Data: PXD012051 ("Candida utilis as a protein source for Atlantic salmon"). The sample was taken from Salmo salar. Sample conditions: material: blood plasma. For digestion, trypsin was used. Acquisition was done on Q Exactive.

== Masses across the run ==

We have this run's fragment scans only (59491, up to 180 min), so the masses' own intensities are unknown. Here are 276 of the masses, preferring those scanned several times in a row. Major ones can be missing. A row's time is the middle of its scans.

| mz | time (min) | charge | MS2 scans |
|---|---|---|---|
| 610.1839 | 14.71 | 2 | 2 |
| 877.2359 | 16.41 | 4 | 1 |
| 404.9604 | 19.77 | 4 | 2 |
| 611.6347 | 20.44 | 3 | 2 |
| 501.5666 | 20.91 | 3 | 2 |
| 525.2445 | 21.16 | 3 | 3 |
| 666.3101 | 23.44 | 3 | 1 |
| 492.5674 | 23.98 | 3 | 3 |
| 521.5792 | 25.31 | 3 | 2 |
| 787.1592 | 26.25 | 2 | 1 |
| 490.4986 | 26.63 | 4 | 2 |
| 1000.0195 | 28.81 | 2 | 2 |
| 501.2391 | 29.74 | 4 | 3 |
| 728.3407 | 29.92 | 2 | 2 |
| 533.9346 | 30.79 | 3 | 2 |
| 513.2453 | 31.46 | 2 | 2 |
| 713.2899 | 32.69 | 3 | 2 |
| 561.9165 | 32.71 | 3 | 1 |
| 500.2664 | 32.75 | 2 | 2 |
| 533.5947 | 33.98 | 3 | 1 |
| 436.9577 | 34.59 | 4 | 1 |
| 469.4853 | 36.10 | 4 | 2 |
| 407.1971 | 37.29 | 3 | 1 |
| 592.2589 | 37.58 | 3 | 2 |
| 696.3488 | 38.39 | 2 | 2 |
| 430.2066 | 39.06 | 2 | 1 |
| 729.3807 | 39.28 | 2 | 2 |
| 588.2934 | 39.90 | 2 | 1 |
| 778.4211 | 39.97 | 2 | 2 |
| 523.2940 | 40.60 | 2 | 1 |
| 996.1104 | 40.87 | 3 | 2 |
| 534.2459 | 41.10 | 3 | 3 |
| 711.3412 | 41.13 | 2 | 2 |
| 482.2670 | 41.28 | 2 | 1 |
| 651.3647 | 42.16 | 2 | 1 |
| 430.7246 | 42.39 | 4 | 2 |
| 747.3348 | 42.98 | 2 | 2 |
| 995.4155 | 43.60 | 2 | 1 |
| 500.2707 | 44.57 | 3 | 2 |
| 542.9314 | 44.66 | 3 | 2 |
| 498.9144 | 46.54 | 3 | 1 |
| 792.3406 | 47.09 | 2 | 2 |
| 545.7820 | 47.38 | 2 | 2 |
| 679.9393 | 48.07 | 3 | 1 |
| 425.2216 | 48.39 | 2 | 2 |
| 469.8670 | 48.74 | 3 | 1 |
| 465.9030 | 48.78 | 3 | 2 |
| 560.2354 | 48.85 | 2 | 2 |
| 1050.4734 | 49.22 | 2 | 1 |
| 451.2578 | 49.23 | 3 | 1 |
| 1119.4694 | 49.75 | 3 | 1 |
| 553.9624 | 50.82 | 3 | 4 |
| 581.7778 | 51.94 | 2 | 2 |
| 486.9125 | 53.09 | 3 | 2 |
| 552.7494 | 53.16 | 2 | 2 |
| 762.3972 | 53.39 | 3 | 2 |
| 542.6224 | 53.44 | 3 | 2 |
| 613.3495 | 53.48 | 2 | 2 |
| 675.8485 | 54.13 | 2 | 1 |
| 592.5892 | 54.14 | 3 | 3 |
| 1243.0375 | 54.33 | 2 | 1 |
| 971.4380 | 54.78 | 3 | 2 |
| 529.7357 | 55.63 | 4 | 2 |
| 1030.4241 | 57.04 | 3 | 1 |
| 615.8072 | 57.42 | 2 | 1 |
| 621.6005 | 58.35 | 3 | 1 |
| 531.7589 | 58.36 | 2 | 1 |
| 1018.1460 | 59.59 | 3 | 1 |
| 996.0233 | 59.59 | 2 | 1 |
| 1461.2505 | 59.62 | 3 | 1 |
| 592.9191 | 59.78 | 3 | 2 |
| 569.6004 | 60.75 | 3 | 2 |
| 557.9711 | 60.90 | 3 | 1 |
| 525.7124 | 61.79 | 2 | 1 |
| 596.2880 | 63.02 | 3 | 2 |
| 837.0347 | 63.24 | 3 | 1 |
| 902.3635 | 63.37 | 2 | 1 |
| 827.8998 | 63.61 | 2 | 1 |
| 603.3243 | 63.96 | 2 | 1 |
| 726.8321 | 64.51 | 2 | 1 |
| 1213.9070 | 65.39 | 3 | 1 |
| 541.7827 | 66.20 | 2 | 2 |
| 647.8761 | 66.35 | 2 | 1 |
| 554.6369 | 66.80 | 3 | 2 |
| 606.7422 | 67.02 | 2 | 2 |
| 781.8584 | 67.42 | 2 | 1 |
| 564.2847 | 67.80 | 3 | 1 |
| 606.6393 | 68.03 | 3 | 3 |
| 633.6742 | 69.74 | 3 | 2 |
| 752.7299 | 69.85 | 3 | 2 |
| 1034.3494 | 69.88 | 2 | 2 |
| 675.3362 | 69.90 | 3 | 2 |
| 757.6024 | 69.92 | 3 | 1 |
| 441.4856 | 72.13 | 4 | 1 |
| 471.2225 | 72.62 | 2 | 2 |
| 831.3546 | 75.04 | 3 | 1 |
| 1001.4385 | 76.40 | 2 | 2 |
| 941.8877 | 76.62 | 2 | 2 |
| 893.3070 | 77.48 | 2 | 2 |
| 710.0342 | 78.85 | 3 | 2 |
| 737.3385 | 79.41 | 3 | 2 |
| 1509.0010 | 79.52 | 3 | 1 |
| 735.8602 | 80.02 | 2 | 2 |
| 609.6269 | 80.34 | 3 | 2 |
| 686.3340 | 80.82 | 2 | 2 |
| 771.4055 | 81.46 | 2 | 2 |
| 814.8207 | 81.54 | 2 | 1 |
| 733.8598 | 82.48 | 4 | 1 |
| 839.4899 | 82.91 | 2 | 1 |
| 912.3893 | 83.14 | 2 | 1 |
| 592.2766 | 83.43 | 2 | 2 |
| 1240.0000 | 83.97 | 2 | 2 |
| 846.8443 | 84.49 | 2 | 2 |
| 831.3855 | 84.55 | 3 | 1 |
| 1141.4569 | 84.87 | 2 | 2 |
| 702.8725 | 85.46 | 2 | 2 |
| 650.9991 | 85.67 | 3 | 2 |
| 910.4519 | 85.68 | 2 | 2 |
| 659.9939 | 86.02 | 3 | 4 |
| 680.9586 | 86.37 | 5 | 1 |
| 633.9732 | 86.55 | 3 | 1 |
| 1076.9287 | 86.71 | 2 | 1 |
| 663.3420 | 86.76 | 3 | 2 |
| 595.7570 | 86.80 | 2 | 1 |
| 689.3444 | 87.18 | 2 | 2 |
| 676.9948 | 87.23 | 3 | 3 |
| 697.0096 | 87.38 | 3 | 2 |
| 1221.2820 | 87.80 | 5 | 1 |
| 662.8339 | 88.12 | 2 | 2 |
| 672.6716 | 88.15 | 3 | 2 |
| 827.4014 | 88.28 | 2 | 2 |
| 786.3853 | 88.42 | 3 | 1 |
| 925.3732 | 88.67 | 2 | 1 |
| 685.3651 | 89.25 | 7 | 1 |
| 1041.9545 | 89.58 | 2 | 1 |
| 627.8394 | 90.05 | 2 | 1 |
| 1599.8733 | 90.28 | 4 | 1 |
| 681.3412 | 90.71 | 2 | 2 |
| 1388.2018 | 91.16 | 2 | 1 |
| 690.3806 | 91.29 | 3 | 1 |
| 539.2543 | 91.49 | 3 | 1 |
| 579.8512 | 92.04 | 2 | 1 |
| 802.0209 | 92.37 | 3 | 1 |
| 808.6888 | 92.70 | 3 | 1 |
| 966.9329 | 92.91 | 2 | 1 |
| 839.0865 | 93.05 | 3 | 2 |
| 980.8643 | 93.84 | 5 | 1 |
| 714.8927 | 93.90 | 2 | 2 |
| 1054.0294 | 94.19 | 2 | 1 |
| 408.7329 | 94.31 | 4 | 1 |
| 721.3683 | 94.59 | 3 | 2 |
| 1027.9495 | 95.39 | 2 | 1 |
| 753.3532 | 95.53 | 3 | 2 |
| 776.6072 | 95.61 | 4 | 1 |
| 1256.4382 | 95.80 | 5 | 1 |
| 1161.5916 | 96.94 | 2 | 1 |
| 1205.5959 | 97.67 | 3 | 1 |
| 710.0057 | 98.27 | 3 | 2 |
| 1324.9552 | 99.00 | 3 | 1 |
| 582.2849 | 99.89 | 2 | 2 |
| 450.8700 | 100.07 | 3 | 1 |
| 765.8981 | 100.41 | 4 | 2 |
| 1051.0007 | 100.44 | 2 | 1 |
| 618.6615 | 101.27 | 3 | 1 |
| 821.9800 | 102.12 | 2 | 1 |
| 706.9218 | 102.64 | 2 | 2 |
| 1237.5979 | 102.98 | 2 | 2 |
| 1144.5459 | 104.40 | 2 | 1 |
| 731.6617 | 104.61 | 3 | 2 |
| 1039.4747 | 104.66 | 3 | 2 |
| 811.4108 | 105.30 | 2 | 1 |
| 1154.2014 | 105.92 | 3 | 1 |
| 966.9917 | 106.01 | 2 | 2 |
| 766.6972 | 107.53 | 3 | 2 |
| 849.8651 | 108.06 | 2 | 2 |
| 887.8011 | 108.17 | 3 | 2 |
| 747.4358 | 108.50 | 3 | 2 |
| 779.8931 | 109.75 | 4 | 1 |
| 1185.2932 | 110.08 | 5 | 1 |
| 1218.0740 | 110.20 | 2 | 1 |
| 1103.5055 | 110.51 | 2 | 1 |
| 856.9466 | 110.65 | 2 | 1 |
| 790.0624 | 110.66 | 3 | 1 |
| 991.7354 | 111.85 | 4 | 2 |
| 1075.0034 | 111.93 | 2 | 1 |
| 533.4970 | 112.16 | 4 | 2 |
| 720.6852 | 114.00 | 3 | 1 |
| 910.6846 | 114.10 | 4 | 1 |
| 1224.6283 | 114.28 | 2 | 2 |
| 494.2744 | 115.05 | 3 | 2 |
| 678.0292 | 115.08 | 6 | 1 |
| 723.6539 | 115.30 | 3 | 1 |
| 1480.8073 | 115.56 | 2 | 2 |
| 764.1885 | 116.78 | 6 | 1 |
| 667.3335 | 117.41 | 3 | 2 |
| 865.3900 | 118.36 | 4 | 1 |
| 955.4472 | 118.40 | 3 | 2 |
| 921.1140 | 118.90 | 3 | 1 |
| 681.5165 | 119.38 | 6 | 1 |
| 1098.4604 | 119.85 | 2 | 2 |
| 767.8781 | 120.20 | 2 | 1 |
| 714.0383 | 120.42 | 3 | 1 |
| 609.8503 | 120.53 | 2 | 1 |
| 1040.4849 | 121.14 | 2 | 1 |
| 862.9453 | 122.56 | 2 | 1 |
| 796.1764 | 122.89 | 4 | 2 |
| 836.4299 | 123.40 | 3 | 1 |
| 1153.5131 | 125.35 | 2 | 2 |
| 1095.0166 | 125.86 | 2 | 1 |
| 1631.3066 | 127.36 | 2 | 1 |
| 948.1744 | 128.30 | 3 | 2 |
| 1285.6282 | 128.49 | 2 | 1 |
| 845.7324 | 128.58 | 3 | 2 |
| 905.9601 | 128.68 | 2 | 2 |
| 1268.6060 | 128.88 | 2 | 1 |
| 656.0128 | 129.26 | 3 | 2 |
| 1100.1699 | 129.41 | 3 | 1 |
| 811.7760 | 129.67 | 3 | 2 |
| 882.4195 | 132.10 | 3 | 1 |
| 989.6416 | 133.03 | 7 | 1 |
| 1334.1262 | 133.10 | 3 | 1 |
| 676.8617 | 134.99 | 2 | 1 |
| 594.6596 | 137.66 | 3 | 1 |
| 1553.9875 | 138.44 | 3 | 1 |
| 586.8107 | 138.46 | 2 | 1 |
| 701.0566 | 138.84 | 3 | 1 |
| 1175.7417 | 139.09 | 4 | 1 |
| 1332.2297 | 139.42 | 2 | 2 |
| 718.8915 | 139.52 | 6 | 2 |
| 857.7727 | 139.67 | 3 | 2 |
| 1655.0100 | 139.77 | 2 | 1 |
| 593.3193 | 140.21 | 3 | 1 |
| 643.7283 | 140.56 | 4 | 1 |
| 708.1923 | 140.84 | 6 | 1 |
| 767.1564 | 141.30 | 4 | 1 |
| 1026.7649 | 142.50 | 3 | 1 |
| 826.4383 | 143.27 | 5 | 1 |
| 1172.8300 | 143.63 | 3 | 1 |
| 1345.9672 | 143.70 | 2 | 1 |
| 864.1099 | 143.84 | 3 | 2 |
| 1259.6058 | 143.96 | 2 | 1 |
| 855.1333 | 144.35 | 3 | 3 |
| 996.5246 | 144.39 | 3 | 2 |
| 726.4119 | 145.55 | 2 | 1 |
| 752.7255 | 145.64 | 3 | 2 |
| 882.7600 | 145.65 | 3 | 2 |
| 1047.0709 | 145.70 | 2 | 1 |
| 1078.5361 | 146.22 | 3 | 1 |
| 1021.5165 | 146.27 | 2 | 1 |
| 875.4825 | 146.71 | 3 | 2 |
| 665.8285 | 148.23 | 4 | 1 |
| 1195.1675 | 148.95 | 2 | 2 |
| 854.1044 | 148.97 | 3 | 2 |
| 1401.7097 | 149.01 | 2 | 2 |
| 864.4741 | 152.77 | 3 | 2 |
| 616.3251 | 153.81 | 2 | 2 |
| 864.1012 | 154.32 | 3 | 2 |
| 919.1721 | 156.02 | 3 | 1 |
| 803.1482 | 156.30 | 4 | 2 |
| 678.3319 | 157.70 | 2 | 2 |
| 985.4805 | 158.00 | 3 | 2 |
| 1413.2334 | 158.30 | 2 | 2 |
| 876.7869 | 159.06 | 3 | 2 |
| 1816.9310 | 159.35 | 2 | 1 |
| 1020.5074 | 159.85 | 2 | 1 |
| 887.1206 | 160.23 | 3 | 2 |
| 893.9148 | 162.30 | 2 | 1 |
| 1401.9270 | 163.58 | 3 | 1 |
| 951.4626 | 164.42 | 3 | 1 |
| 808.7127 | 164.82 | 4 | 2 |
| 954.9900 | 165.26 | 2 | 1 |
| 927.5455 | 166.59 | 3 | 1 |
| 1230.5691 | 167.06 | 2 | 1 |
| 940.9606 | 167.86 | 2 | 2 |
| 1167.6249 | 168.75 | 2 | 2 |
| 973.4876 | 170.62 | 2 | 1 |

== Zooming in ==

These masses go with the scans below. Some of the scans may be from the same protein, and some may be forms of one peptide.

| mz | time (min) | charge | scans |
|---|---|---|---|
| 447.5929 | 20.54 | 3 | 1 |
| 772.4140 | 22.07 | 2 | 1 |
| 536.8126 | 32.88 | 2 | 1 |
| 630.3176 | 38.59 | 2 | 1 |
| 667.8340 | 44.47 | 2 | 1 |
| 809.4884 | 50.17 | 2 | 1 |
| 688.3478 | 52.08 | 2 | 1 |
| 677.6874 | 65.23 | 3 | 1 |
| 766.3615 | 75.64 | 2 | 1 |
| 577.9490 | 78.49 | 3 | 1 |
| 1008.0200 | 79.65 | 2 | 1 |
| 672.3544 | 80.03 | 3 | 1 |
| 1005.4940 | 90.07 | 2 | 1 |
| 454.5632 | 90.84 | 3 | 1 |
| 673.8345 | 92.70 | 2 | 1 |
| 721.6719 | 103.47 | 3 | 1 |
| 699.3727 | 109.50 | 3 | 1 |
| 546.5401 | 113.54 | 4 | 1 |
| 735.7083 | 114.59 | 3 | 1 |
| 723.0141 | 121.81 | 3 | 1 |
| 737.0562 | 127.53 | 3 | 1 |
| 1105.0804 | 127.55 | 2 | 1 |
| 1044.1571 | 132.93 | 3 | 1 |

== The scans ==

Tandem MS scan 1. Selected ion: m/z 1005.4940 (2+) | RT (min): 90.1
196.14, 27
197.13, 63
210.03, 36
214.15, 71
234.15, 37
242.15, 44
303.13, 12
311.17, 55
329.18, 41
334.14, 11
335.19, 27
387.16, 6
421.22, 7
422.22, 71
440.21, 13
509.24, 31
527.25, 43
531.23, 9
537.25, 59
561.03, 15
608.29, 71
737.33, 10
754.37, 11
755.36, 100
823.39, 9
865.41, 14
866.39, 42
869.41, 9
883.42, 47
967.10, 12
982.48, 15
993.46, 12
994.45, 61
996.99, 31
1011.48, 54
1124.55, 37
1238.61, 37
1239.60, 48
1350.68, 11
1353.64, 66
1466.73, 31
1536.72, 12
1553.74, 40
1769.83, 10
Assignments: 234.15 y2 +SK; 335.19 y3 +T; 422.22 y4 +S; 537.25 y5 +D; 608.29 y6 +A; 755.36 y7 +F; 883.42 y8 +Q; 1011.48 y9 +Q; 1124.55 y10 +L; 1238.61 y11 +N; 1353.64 y12 +D; 1466.73 y13 +L; 1553.74 y14 +S; 242.15 b2 +QL; 329.18 b3 +S; 737.33 y7-H2O; 865.41 y8-H2O; 866.39 y8-NH3; 993.46 y9-H2O; 994.45 y9-NH3; 1536.72 y14-NH3; 311.17 b3-H2O; 440.21 b4-NH3; 527.25 b5-NH3; 754.37 b7-H2O; 869.41 b8-NH3; 982.48 b9-NH3; 214.15 a2; 996.99 precursor-NH3²⁺; 303.13 internal SQS; 334.14 internal FAD; 1239.60 y11 isotope
Match: QLSQSLDNLQQFADSTSK (almost certain)
Source protein: Apolipoprotein A-I isoform X1 (LOC100136573, A0A1S3NQ06)

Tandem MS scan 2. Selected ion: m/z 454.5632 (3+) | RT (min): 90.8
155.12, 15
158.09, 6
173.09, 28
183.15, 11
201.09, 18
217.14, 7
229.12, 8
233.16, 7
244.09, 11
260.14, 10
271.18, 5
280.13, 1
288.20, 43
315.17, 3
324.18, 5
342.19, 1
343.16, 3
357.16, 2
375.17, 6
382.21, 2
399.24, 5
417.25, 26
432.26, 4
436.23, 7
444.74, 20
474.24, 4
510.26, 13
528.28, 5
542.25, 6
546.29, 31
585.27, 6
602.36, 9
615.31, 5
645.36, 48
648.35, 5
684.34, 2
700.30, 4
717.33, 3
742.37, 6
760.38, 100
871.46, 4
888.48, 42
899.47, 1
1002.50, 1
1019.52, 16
Assignments: 288.20 y2 +LR; 417.25 y3 +E; 546.29 y4 +E; 645.36 y5 +V; 760.38 y6 +D; 888.48 y7 +K; 444.74 y7²⁺; 1019.52 y8 +M; 510.26 y8²⁺; 244.09 b2 +[+43.0058]-AE; 343.16 b3 +V; 717.33 b6 +MKD; 158.09 y1-NH3; 271.18 y2-NH3; 399.24 y3-H2O; 528.28 y4-H2O; 742.37 y6-H2O; 871.46 y7-NH3; 436.23 y7-NH3²⁺; 615.31 y10-H2O²⁺; 585.27 b5-NH3; 700.30 b6-NH3; 315.17 a3; 229.12 internal EV; 260.14 internal MK; 375.17 internal MKD; 474.24 internal VMKD
Match: [+43.0058]-AEVMKDVEELR (highly likely)
Source protein: Apolipoprotein A-I isoform X1 (LOC100136573, A0A1S3NQ06)

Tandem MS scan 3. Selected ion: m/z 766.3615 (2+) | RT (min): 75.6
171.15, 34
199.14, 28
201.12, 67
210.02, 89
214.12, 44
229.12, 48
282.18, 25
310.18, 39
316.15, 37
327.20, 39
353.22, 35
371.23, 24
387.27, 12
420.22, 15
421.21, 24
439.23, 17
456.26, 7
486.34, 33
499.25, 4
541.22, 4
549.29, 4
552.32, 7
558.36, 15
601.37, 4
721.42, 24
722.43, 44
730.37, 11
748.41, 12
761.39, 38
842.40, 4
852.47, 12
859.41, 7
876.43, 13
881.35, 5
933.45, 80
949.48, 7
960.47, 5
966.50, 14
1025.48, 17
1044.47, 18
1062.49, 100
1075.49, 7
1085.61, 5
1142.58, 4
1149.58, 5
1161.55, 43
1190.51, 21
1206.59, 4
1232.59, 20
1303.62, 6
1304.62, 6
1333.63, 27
Assignments: 310.18 y2 +YK; 730.37 y5 +YKE; 859.41 y6 +E; 960.47 y7 +T; 1075.49 y8 +D; 1190.51 y9 +D; 1303.62 y10 +L; 229.12 b2 +DL; 421.21 y3-H2O; 842.40 y6-NH3; 201.12 a2; 1304.62 y10 isotope
Match: DLLDDTEYKEYK (almost certain)
Source protein: Apolipoprotein A-I isoform X1 (LOC100136573, A0A1S3NQ06)

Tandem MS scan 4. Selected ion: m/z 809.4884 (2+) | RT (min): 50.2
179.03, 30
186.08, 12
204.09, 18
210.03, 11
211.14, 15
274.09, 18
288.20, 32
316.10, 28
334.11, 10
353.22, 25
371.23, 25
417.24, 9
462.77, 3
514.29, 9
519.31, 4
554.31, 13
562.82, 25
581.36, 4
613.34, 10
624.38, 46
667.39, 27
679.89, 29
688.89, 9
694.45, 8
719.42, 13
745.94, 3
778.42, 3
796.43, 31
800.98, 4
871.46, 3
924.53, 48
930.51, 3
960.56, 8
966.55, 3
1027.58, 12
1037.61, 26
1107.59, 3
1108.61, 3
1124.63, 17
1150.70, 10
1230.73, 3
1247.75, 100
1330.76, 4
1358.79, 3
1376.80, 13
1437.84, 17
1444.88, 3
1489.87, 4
Assignments: 288.20 y2 +LR; 417.24 y3 +E; 667.39 y5 +HI; 796.43 y6 +E; 924.53 y7 +K; 462.77 y7²⁺; 1037.61 y8 +I; 519.31 y8²⁺; 1150.70 y9 +L; 1247.75 y10 +P; 624.38 y10²⁺; 1376.80 y11 +E; 688.89 y11²⁺; 1489.87 y12 +L; 371.23 b3 +KLE; 581.36 b5 +PL; 694.45 b6 +I; 778.42 y6-H2O; 1358.79 y11-H2O; 679.89 y11-H2O²⁺; 353.22 b3-H2O; 800.98 precursor-NH3²⁺; 211.14 internal PL
Match: KLEPLIKEHIELR (almost certain)
Source protein: Apolipoprotein A-I isoform X1 (LOC100136573, A0A1S3NQ06)

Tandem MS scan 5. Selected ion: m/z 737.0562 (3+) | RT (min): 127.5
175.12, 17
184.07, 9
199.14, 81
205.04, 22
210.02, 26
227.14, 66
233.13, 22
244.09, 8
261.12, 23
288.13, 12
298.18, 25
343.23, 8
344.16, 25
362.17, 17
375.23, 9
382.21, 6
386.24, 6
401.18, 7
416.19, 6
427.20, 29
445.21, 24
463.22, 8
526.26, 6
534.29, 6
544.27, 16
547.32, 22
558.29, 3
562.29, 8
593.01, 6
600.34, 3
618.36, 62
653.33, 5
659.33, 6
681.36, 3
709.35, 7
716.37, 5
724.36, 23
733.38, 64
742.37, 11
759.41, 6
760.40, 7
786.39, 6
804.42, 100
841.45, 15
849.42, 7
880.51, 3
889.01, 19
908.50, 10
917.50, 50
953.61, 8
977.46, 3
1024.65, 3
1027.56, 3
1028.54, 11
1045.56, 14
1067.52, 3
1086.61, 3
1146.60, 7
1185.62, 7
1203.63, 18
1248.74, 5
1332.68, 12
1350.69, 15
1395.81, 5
Assignments: 175.12 y1 +R; 375.23 y3 +TV; 547.32 y5 +TA; 618.36 y6 +A; 733.38 y7 +D; 804.42 y8 +A; 917.50 y9 +L; 1045.56 y10 +Q; 1146.60 y11 +T; 1203.63 y12 +G; 1350.69 y13 +F; 227.14 b2 +[+26.0157]-SL; 298.18 b3 +A; 558.29 b5 +PY; 659.33 b6 +T; 600.34 y6-H2O; 1027.56 y10-H2O; 1028.54 y10-NH3; 1185.62 y12-H2O; 1332.68 y13-H2O; 742.37 b7-H2O; 841.45 b8-H2O; 199.14 a2; 233.13 internal PY-CO; 261.12 internal PY; 344.16 internal PYT-H2O; 362.17 internal PYT; 463.22 internal PYTT; 562.29 internal PYTTV; 709.35 internal PYTTVF
Match: [+26.0157]-SLAPYTTVFGTQLADATATVR (more likely than not)
Source protein: Apolipoprotein A-I isoform X1 (LOC100136573, A0A1S3NQ06), if the peptide is right

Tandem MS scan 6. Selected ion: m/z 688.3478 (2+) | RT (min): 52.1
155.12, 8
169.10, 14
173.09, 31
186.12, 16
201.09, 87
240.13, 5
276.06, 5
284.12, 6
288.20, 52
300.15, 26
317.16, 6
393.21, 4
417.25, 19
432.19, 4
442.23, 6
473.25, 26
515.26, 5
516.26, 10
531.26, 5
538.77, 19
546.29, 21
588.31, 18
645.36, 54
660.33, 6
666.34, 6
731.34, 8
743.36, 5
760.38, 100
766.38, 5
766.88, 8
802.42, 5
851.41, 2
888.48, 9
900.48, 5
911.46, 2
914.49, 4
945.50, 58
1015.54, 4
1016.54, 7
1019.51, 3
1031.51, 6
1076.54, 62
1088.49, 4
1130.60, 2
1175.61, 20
Relative to scan 2, the neutral mass is about 14.01 Da heavier. The peaks in common include that scan's y2, y3, y4, y5 and y6. Shifted by that mass: scan 2's b6 to 731.34.
Assignments: 288.20 y2 +LR; 417.25 y3 +E; 546.29 y4 +E; 645.36 y5 +V; 760.38 y6 +D; 945.50 y7 +K[+57.0215]; 473.25 y7²⁺; 1076.54 y8 +M; 538.77 y8²⁺; 1175.61 y9 +V; 588.31 y9²⁺; 201.09 b2 +AE; 300.15 b3 +V; 731.34 b6 +MK[+57.0215]D; 1088.49 b9 +VEE; 173.09 a2; 317.16 internal MK[+57.0215]; 432.19 internal MK[+57.0215]D; 531.26 internal VMK[+57.0215]D
Match: AEVMK[+57.0215]DVEELR (more likely than not)
Source protein: Apolipoprotein A-I isoform X1 (LOC100136573, A0A1S3NQ06), if the peptide is right

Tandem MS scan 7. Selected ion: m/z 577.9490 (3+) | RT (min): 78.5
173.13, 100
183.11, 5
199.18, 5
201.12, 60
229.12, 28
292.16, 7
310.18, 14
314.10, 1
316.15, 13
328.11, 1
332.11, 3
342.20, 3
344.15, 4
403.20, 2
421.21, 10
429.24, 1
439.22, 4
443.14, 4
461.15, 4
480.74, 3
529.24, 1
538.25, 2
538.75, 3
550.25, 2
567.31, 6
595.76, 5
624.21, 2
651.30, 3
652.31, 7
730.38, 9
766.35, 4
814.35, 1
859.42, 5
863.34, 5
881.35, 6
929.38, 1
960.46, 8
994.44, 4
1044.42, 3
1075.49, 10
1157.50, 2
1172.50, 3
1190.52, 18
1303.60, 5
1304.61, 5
Relative to scan 3, the neutral mass is about 200.12 Da heavier. The peaks in common include scan 3's y2, y5, y6, y7, y8, y9 and y10. Shifted by that mass: scan 3's b2 to 429.24 (b4 here).
Assignments: 310.18 y2 +YK; 439.22 y3 +E; 567.31 y4 +K; 730.38 y5 +Y; 859.42 y6 +E; 960.46 y7 +T; 480.74 y7²⁺; 1075.49 y8 +D; 538.25 y8²⁺; 1190.52 y9 +D; 595.76 y9²⁺; 1303.60 y10 +L; 652.31 y10²⁺; 201.12 b2 +SI; 316.15 b3 +D; 429.24 b4 +L; 292.16 y2-H2O; 421.21 y3-H2O; 529.24 y8-H2O²⁺; 1172.50 y9-H2O; 183.11 b2-H2O; 173.13 a2; 229.12 internal ID; 314.10 internal DDT-H2O; 332.11 internal DDT; 342.20 internal IDL; 344.15 internal LDD; 461.15 internal DDTE; 550.25 internal EYKE; 538.75 y8²⁺ isotope; 1304.61 y10 isotope
Match: SIDLLDDTEYKEYK (almost certain)
Source protein: Apolipoprotein A-I isoform X1 (LOC100136573, A0A1S3NQ06)

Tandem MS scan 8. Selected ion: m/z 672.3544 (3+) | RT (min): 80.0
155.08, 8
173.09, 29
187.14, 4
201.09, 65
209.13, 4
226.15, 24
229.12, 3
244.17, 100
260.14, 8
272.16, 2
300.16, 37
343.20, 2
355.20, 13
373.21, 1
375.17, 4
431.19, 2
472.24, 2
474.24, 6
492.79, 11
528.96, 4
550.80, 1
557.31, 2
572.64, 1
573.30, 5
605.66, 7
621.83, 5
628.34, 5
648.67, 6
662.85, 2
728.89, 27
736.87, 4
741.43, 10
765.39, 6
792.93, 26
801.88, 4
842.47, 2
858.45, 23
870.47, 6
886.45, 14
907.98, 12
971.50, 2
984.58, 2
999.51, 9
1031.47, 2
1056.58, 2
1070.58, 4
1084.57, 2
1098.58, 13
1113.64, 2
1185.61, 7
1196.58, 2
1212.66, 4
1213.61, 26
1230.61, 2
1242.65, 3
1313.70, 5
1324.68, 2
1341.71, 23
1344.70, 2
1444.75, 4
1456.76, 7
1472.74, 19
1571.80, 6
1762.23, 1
Assignments: 244.17 y2 +PK; 373.21 y3 +E; 984.58 y8; 492.79 y8²⁺; 1113.64 y9 +E; 557.31 y9²⁺; 1242.65 y10 +E; 621.83 y10²⁺; 1456.76 y12 +DV; 728.89 y12²⁺; 792.93 y13²⁺ +K; 858.45 y14²⁺ +M; 572.64 y14³⁺; 907.98 y15²⁺ +V; 605.66 y15³⁺; 648.67 y16³⁺ +E; 201.09 b2 +AE; 300.16 b3 +V; 431.19 b4 +M; 1031.47 b9; 765.39 b13²⁺; 886.45 b15²⁺ +LE; 226.15 y2-H2O; 355.20 y3-H2O; 662.85 y11-NH3²⁺; 173.09 a2; 272.16 a3; 229.12 internal EV; 260.14 internal MK; 343.20 internal KDV; 375.17 internal MKD; 472.24 internal KDVE; 474.24 internal VMKD
Match: AEVMKDVEELRTQLEPK (almost certain)
Source protein: Apolipoprotein A-I isoform X1 (LOC100136573, A0A1S3NQ06)

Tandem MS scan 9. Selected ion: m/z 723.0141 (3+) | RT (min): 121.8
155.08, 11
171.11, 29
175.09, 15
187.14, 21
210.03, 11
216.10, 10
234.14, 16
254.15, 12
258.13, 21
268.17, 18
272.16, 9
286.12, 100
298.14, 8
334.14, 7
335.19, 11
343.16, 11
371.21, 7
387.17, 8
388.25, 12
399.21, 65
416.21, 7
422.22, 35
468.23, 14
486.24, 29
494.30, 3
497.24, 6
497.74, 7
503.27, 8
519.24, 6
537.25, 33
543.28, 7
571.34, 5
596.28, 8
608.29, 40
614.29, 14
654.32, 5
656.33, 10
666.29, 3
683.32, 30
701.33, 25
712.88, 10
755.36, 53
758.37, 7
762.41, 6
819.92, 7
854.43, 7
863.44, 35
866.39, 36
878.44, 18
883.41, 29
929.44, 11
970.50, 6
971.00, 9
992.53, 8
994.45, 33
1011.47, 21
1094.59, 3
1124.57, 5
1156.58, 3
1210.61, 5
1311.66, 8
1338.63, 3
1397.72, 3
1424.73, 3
Against scan 1, the neutral mass is about 157.05 Da heavier. Recurring here: that scan's y2, y3, y4, y5, y6, y7, y8 and y9. Shifted by that mass: that scan's b2 to 399.21 (b3 here), b3 to 486.24 (b4 here).
Assignments: 234.14 y2 +SK; 335.19 y3 +T; 422.22 y4 +S; 537.25 y5 +D; 608.29 y6 +A; 755.36 y7 +F; 883.41 y8 +Q; 1011.47 y9 +Q; 286.12 b2 +[+26.0157]-MQ; 399.21 b3 +L; 486.24 b4 +S; 614.29 b5 +Q; 701.33 b6 +S; 929.44 b8 +LD; 519.24 y5-H2O; 866.39 y8-NH3; 994.45 y9-NH3; 497.24 y9-H2O²⁺; 468.23 b4-H2O; 596.28 b5-H2O; 683.32 b6-H2O; 258.13 a2; 371.21 a3; 216.10 internal SQ; 334.14 internal FAD; 343.16 internal LDN; 416.21 internal LSQS; 497.74 y9-H2O²⁺ isotope
Match: [+26.0157]-MQLSQSLDNLQQFADSTSK (highly likely)
Source protein: Apolipoprotein A-I isoform X1 (LOC100136573, A0A1S3NQ06)

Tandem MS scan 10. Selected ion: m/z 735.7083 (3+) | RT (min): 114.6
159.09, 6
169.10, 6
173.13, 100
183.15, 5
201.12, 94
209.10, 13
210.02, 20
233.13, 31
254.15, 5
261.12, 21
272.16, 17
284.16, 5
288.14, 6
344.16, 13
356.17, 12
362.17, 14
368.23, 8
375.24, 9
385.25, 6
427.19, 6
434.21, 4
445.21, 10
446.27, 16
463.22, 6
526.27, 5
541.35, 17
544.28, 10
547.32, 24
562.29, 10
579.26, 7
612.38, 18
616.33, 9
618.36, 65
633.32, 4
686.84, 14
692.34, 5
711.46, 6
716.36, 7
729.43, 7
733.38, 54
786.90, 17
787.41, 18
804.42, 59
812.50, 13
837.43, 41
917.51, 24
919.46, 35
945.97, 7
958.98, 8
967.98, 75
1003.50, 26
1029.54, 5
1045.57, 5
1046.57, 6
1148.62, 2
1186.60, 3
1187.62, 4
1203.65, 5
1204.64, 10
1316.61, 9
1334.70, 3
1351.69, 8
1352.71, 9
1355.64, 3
Assignments: -
Match: unknown

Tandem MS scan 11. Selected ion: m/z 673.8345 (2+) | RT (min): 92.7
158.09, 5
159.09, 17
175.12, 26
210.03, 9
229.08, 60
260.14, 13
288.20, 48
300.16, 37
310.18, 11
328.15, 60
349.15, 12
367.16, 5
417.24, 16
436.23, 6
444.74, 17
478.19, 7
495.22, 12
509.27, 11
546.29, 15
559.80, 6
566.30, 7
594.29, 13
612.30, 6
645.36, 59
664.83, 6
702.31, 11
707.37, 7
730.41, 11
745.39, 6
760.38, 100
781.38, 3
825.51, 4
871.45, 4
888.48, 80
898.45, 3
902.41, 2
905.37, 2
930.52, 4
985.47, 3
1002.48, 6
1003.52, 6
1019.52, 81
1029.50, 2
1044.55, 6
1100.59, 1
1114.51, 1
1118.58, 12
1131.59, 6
Against scan 2, the neutral mass is about 15.01 Da lighter. Recurring here: that scan's y2, y3, y4, y5, y6, y7, y7²⁺ and y8. Moved by the same mass: that scan's b2 to 229.08, b3 to 328.15, b6 to 702.31.
Assignments: 175.12 y1 +R; 288.20 y2 +L; 417.24 y3 +E; 546.29 y4 +E; 645.36 y5 +V; 760.38 y6 +D; 888.48 y7 +K; 444.74 y7²⁺; 1019.52 y8 +M; 1118.58 y9 +V; 559.80 y9²⁺; 229.08 b2 +[+27.9949]-AE; 328.15 b3 +V; 702.31 b6 +MKD; 158.09 y1-NH3; 871.45 y7-NH3; 436.23 y7-NH3²⁺; 1002.48 y8-NH3; 300.16 a3; 664.83 precursor-H2O²⁺; 260.14 internal MK
Match: [+27.9949]-AEVMKDVEELR (highly likely)
Source protein: Apolipoprotein A-I isoform X1 (LOC100136573, A0A1S3NQ06)

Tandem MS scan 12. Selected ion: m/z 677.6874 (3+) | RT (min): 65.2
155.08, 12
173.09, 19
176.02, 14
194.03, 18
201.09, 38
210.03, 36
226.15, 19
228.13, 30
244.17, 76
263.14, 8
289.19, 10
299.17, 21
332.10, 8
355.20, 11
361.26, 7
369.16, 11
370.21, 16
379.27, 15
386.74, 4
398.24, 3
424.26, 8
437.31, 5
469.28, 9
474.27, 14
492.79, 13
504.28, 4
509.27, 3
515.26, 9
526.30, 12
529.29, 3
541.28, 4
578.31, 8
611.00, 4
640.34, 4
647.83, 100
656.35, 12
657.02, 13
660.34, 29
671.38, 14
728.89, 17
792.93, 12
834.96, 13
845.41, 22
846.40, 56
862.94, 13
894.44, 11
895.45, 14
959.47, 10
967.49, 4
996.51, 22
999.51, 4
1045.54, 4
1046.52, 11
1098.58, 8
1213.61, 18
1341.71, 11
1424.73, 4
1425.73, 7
Against scan 8, this peptide measures about 16.00 Da heavier. Shared peaks include that scan's b2, y2, y8²⁺, y12²⁺ and y13²⁺. Moved by the same mass, divided by the ion's charge: that scan's b15²⁺ to 894.44, y15³⁺ to 611.00.
Assignments: 244.17 y2 +PK; 492.79 y8²⁺; 671.38 y11²⁺ +VEE; 728.89 y12²⁺ +D; 792.93 y13²⁺ +K; 611.00 y15³⁺ +VM[+15.9949]; 201.09 b2 +AE; 894.44 b15²⁺; 226.15 y2-H2O; 355.20 y3-H2O; 173.09 a2; 656.35 precursor-CH4SO³⁺
Match: AEVM[+15.9949]KDVEELRTQLEPK (highly likely)
Source protein: Apolipoprotein A-I isoform X1 (LOC100136573, A0A1S3NQ06)

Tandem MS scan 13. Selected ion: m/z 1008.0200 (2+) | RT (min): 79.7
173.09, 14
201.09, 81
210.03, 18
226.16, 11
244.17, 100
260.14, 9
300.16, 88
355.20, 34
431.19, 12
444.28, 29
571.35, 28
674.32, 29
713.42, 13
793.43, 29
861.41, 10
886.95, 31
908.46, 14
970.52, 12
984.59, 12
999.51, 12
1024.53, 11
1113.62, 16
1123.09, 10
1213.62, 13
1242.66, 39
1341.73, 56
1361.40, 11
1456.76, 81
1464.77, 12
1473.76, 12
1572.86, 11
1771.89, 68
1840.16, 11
Same neutral mass as scan 8, at another charge and at about the same time. Shared peaks include scan 8's b2, b3, b4, y2, y8, y9, y10 and y12.
Assignments: 244.17 y2 +PK; 984.59 y8; 1113.62 y9 +E; 1242.66 y10 +E; 1341.73 y11 +V; 1456.76 y12 +D; 201.09 b2 +AE; 300.16 b3 +V; 431.19 b4 +M; 674.32 b6 +KD; 1771.89 b15; 226.16 y2-H2O; 355.20 y3-H2O; 173.09 a2; 999.51 precursor-NH3²⁺; 260.14 internal MK
Match: AEVMKDVEELRTQLEPK (highly likely)
Source protein: Apolipoprotein A-I isoform X1 (LOC100136573, A0A1S3NQ06)

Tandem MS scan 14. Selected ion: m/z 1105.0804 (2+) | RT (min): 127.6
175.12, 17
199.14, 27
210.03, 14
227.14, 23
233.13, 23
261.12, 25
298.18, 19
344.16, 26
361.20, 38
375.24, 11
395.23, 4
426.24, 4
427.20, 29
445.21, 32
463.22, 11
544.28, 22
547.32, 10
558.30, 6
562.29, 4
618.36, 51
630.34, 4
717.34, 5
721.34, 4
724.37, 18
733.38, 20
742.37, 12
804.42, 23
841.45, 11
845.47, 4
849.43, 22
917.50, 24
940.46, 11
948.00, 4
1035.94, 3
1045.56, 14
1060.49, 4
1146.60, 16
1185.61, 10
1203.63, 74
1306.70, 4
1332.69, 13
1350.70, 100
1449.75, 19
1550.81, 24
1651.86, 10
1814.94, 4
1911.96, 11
Assignments: 175.12 y1 +R; 375.24 y3 +TV; 547.32 y5 +TA; 618.36 y6 +A; 733.38 y7 +D; 804.42 y8 +A; 917.50 y9 +L; 1045.56 y10 +Q; 1146.60 y11 +T; 1203.63 y12 +G; 1350.70 y13 +F; 1449.75 y14 +V; 1550.81 y15 +T; 1651.86 y16 +T; 1814.94 y17 +Y; 1911.96 y18 +P; 227.14 b2 +[+26.0157]-SL; 298.18 b3 +A; 395.23 b4 +P; 558.30 b5 +Y; 1185.61 y12-H2O; 1332.69 y13-H2O; 948.00 y18-NH3²⁺; 742.37 b7-H2O; 841.45 b8-H2O; 199.14 a2; 233.13 internal PY-CO; 261.12 internal PY; 463.22 internal PYTT; 562.29 internal PYTTV
Match: [+26.0157]-SLAPYTTVFGTQLADATATVR (more likely than not)
Source protein: Apolipoprotein A-I isoform X1 (LOC100136573, A0A1S3NQ06), if the peptide is right

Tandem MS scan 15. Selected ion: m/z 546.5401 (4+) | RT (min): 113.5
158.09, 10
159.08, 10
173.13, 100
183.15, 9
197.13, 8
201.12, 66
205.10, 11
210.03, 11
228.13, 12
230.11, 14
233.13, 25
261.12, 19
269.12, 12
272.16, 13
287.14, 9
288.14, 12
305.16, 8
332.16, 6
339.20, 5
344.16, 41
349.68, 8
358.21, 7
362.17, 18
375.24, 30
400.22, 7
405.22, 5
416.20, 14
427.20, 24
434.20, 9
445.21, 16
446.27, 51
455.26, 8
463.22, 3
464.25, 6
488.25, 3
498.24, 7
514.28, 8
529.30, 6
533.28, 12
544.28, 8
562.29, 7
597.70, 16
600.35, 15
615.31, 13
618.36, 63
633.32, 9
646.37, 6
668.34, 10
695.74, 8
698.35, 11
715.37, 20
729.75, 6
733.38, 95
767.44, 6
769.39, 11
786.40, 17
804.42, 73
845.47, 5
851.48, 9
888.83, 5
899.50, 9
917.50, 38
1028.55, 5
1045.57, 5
Assignments: 375.24 y3 +TVR; 446.27 y4 +A; 618.36 y6 +AT; 733.38 y7 +D; 804.42 y8 +A; 917.50 y9 +L; 1045.57 y10 +Q; 201.12 b2 +SL; 272.16 b3 +A; 633.32 b6 +PYT; 158.09 y1-NH3; 358.21 y3-NH3; 600.35 y6-H2O; 715.37 y7-H2O; 786.40 y8-H2O; 514.28 y10-H2O²⁺; 615.31 b6-H2O; 173.13 a2; 159.08 internal GT; 205.10 internal FG; 230.11 internal TQ; 233.13 internal PY-CO; 261.12 internal PY; 269.12 internal GTQ-H2O; 287.14 internal GTQ; 332.16 internal APY; 344.16 internal PYT-H2O; 362.17 internal PYT; 400.22 internal GTQL; 434.20 internal FGTQ; 463.22 internal PYTT; 562.29 internal PYTTV
Match: SLAPYTTVFGTQLADATATVR (almost certain)
Source protein: Apolipoprotein A-I isoform X1 (LOC100136573, A0A1S3NQ06)

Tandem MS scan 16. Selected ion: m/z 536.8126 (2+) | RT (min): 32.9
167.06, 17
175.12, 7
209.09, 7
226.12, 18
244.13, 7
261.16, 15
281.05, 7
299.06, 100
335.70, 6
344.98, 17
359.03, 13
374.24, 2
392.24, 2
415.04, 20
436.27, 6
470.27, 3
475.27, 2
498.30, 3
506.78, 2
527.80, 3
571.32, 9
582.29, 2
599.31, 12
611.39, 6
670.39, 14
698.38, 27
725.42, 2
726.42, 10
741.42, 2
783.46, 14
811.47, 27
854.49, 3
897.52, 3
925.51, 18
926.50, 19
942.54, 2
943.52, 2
Assignments: 261.16 y2 +NK; 374.24 y3 +L; 436.27 y7²⁺; 470.27 b4; 599.31 b5 +E; 698.38 b6 +V; 811.47 b7 +L; 925.51 b8 +N; 244.13 y2-NH3; 741.42 y6-NH3; 582.29 b5-NH3; 571.32 a5; 670.39 a6; 897.52 a8; 527.80 precursor-NH3²⁺; 498.30 internal LREV
Match: AELREVLNK at M+1 (almost certain)
Source protein: Apolipoprotein A-I isoform X1 (LOC100136573, A0A1S3NQ06)

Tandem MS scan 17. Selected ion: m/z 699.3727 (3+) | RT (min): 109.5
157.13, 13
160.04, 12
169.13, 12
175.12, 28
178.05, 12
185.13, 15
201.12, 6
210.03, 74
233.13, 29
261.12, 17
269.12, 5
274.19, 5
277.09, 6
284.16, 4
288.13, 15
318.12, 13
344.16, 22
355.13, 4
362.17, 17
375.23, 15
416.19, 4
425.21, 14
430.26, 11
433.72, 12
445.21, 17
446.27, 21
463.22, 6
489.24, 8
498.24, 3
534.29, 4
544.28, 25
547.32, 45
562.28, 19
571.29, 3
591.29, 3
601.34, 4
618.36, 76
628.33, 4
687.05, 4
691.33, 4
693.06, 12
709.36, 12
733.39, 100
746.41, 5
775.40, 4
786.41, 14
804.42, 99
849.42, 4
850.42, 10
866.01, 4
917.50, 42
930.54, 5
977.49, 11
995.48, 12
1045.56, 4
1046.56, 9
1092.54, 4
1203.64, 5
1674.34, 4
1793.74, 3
Relative to scan 15, the neutral mass is about 87.04 Da lighter. Shared peaks include that scan's y3, y4, y6, y7, y8, y9 and y10. Moved by the same mass: that scan's b3 to 185.13 (b2 here).
Assignments: 175.12 y1 +R; 274.19 y2 +V; 375.23 y3 +T; 446.27 y4 +A; 547.32 y5 +T; 618.36 y6 +A; 733.39 y7 +D; 804.42 y8 +A; 917.50 y9 +L; 1045.56 y10 +Q; 1203.64 y12 +GT; 185.13 b2 +LA; 746.41 b7; 786.41 y8-H2O; 157.13 a2; 201.12 internal TV; 233.13 internal PY-CO; 261.12 internal PY; 344.16 internal PYT-H2O; 362.17 internal PYT; 463.22 internal PYTT; 562.28 internal PYTTV; 709.36 internal PYTTVF
Match: LAPYTTVFGTQLADATATVR (almost certain)
Source protein: Apolipoprotein A-I isoform X1 (LOC100136573, A0A1S3NQ06)

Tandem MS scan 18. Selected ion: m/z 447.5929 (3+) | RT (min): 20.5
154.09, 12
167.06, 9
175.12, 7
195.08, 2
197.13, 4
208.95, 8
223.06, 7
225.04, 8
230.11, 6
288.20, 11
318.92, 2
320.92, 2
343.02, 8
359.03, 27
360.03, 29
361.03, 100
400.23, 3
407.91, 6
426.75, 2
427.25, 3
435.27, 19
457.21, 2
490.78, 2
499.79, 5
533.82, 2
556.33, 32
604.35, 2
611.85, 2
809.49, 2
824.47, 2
Assignments: 175.12 y1 +R; 288.20 y2 +L; 435.27 y7²⁺; 499.79 y8²⁺ +E; 556.33 y9²⁺ +L; 230.11 b2 +TQ; 490.78 y8-H2O²⁺; 611.85 y10-NH3²⁺
Match: TQLEPKRAELR (almost certain)
Source protein: Apolipoprotein A-I isoform X1 (LOC100136573, A0A1S3NQ06)

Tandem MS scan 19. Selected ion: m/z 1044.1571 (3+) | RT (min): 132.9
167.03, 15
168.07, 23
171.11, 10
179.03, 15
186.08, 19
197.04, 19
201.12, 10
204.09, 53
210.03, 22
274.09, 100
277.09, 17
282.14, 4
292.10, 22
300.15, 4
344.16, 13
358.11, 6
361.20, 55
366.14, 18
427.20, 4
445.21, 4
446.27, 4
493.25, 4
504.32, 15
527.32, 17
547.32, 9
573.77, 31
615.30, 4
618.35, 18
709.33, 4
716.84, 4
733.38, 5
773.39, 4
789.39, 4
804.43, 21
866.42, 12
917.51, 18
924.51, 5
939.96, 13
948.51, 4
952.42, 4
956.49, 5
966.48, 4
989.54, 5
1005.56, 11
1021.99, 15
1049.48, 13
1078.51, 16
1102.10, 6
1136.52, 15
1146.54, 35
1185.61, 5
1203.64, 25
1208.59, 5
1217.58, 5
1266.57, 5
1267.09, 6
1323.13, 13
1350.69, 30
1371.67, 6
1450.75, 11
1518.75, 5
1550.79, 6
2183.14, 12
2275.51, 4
Assignments: 446.27 y4; 547.32 y5 +T; 618.35 y6 +A; 733.38 y7 +D; 804.43 y8 +A; 917.51 y9 +L; 1203.64 y12 +GTQ; 1350.69 y13 +F; 1550.79 y15 +TV; 956.49 y18²⁺ +PYT; 201.12 b2 +SL; 1450.75 b14; 1185.61 y12-H2O; 615.30 b6-H2O; 168.07 ox HexNAc-2H2O; 186.08 ox HexNAc-H2O; 204.09 ox HexNAc; 274.09 ox NeuAc-H2O; 292.10 ox NeuAc; 366.14 ox HexHexNAc; 2183.14 Y0; 300.15 internal LAD
Match: SLAPYTTVFGTQLADATATVR + O-linked sugar of composition HexNAc1Hex1NeuAc2 (+947.323 Da) (site open) (highly likely)
Source protein: Apolipoprotein A-I isoform X1 (LOC100136573, A0A1S3NQ06)

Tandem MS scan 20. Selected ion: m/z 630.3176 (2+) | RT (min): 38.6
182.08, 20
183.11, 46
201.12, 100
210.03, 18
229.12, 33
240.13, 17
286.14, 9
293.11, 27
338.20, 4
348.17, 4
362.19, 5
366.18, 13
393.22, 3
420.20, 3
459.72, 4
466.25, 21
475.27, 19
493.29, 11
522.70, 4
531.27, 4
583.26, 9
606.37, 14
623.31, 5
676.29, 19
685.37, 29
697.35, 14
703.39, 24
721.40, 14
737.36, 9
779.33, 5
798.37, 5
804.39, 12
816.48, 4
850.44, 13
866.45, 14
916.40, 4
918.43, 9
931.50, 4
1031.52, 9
Assignments: 182.08 y1 +Y; 676.29 y5; 804.39 y6 +K; 918.43 y7 +N; 459.72 y7²⁺; 1031.52 y8 +L; 229.12 b2 +EV; 721.40 b6; 293.11 y2-H2O; 703.39 b6-H2O; 816.48 b7-H2O; 931.50 b8-H2O; 466.25 b8-H2O²⁺; 531.27 b9-NH3²⁺; 201.12 a2; 366.18 internal HID; 493.29 internal LNKH
Match: EVLNKHIDEY (almost certain)
Source protein: Apolipoprotein A-I isoform X1 (LOC100136573, A0A1S3NQ06)

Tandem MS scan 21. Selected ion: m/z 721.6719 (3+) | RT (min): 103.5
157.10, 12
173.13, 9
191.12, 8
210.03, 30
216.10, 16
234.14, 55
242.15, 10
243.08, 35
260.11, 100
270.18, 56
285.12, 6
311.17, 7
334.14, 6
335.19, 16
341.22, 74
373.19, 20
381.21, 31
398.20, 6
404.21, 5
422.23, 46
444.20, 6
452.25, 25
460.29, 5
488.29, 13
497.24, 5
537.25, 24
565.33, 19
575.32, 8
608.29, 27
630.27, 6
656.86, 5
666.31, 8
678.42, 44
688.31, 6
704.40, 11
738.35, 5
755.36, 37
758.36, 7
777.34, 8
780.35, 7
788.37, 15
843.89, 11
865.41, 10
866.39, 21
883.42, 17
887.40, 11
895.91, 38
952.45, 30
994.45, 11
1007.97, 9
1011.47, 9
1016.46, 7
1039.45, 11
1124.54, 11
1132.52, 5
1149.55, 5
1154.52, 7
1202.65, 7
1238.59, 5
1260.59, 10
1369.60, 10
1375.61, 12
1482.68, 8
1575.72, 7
Relative to scan 9, the neutral mass is about 4.03 Da lighter. Recurring here: scan 9's y2, y3, y4, y5, y6, y7, y8 and y9.
Assignments: 234.14 y2 +SK; 335.19 y3 +T; 422.23 y4 +S; 537.25 y5 +D; 608.29 y6 +A; 755.36 y7 +F; 883.42 y8 +Q; 1011.47 y9 +Q; 1238.59 y11 +NL; 1375.61 y12 +D[+21.9819]; 688.31 y12²⁺; 1575.72 y14 +SL; 788.37 y14²⁺; 895.91 y16²⁺ +SQ; 952.45 y17²⁺ +L; 260.11 b2 +MQ; 373.19 b3 +L; 1039.45 b9; 404.21 y4-H2O; 865.41 y8-H2O; 866.39 y8-NH3; 994.45 y9-NH3; 497.24 y9-H2O²⁺; 843.89 y15-NH3²⁺; 887.40 y16-NH3²⁺; 1007.97 y18-NH3²⁺; 243.08 b2-NH3; 216.10 internal SQ; 242.15 internal QL; 334.14 internal FAD
Match: MQLSQSLDNLQQFADSTSK, carrying a sodium ion in place of a proton (+21.982 Da) at an undetermined site (highly likely)
Source protein: Apolipoprotein A-I isoform X1 (LOC100136573, A0A1S3NQ06)

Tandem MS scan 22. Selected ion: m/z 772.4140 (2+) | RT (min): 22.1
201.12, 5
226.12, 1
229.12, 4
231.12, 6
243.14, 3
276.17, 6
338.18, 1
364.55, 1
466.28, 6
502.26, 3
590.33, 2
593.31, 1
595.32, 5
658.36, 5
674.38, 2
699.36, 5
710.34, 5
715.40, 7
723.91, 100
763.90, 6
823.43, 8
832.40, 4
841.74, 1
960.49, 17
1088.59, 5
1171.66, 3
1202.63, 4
Relative to scan 20, this peptide measures about 284.19 Da heavier. Recurring here: scan 20's b2. Moved by the same mass: that scan's y1 to 466.28 (y3 here), y5 to 960.49 (y7 here), y6 to 1088.59 (y8 here), y7 to 1202.63 (y9 here).
Assignments: 466.28 y3 +YRK; 595.32 y4 +E; 710.34 y5 +D; 823.43 y6 +I; 960.49 y7 +H; 1088.59 y8 +K; 1202.63 y9 +N; 658.36 y10²⁺ +L; 229.12 b2 +EV; 699.36 b11²⁺; 593.31 y9-NH3²⁺; 201.12 a2; 763.90 precursor-NH3²⁺
Match: EVLNKHIDEYRK (almost certain)
Source protein: Apolipoprotein A-I isoform X1 (LOC100136573, A0A1S3NQ06)

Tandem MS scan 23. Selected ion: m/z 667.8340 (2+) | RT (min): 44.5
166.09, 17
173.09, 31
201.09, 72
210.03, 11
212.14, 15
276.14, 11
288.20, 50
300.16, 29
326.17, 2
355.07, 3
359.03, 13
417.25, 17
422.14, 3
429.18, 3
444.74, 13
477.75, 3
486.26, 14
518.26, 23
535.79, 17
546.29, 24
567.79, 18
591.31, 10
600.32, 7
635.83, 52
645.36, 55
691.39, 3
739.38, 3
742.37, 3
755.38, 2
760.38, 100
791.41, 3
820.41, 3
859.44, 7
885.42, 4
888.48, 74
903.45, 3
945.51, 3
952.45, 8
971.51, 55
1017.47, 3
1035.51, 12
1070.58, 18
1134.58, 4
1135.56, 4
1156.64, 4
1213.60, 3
Against scan 11, the neutral mass is about 12.00 Da lighter. Recurring here: that scan's y2, y3, y4, y5, y6, y7 and y7²⁺.
Assignments: 288.20 y2 +LR; 417.25 y3 +E; 546.29 y4 +E; 645.36 y5 +V; 760.38 y6 +D; 888.48 y7 +K; 444.74 y7²⁺; 1035.51 y8 +M[+15.9949]; 518.26 y8²⁺; 1134.58 y9 +V; 567.79 y9²⁺; 201.09 b2 +AE; 300.16 b3 +V; 742.37 y6-H2O; 971.51 y8-CH4SO; 486.26 y8-CH4SO²⁺; 1070.58 y9-CH4SO; 535.79 y9-CH4SO²⁺; 429.18 b4-H2O; 173.09 a2; 635.83 precursor-CH4SO²⁺; 276.14 internal M[+15.9949]K
Match: AEVM[+15.9949]KDVEELR (almost certain)
Source protein: Apolipoprotein A-I isoform X1 (LOC100136573, A0A1S3NQ06)

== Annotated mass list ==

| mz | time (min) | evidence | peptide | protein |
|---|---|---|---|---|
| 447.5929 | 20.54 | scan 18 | TQLEPKRAELR | Apolipoprotein A-I isoform X1 (A0A1S3NQ06) |
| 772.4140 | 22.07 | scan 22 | EVLNKHIDEYRK | Apolipoprotein A-I isoform X1 (A0A1S3NQ06) |
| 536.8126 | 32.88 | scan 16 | AELREVLNK at M+1 | Apolipoprotein A-I isoform X1 (A0A1S3NQ06) |
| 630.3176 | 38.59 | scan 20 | EVLNKHIDEY | Apolipoprotein A-I isoform X1 (A0A1S3NQ06) |
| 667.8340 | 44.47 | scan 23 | AEVM[+15.9949]KDVEELR | Apolipoprotein A-I isoform X1 (A0A1S3NQ06) |
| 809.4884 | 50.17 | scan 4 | KLEPLIKEHIELR | Apolipoprotein A-I isoform X1 (A0A1S3NQ06) |
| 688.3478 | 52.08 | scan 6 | AEVMK[+57.0215]DVEELR (uncertain) | Apolipoprotein A-I isoform X1 (A0A1S3NQ06), if the peptide is right |
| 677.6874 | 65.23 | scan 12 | AEVM[+15.9949]KDVEELRTQLEPK | Apolipoprotein A-I isoform X1 (A0A1S3NQ06) |
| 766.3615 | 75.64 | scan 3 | DLLDDTEYKEYK | Apolipoprotein A-I isoform X1 (A0A1S3NQ06) |
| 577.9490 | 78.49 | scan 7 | SIDLLDDTEYKEYK | Apolipoprotein A-I isoform X1 (A0A1S3NQ06) |
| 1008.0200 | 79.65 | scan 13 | AEVMKDVEELRTQLEPK | Apolipoprotein A-I isoform X1 (A0A1S3NQ06) |
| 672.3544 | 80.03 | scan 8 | AEVMKDVEELRTQLEPK | Apolipoprotein A-I isoform X1 (A0A1S3NQ06) |
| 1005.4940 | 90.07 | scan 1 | QLSQSLDNLQQFADSTSK | Apolipoprotein A-I isoform X1 (A0A1S3NQ06) |
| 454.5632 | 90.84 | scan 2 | [+43.0058]-AEVMKDVEELR | Apolipoprotein A-I isoform X1 (A0A1S3NQ06) |
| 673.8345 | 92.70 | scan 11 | [+27.9949]-AEVMKDVEELR | Apolipoprotein A-I isoform X1 (A0A1S3NQ06) |
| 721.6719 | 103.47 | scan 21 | MQLSQSLDNLQQFADSTSK with a sodium ion in place of a proton (+21.982 Da) (unlocalised) | Apolipoprotein A-I isoform X1 (A0A1S3NQ06) |
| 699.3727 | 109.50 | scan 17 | LAPYTTVFGTQLADATATVR | Apolipoprotein A-I isoform X1 (A0A1S3NQ06) |
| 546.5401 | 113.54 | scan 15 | SLAPYTTVFGTQLADATATVR | Apolipoprotein A-I isoform X1 (A0A1S3NQ06) |
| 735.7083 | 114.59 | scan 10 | unknown | - |
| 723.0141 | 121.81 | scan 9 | [+26.0157]-MQLSQSLDNLQQFADSTSK | Apolipoprotein A-I isoform X1 (A0A1S3NQ06) |
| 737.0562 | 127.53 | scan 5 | [+26.0157]-SLAPYTTVFGTQLADATATVR (uncertain) | Apolipoprotein A-I isoform X1 (A0A1S3NQ06), if the peptide is right |
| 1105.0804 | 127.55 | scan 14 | [+26.0157]-SLAPYTTVFGTQLADATATVR (uncertain) | Apolipoprotein A-I isoform X1 (A0A1S3NQ06), if the peptide is right |
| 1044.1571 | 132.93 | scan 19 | SLAPYTTVFGTQLADATATVR with O-linked sugar of composition HexNAc1Hex1NeuAc2 (+947.323 Da); the site is not settled | Apolipoprotein A-I isoform X1 (A0A1S3NQ06) |

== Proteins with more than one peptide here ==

- Scans 1, 2, 3, 4, 7, 8, 9, 11, 12, 13, 15, 16, 17, 18, 19, 20, 21, 22 and 23: 13 peptides of Apolipoprotein A-I isoform X1 (LOC100136573, A0A1S3NQ06). These scans cover residues 50-150 of its 262 residues. Scans 5, 6 and 14 may belong here too.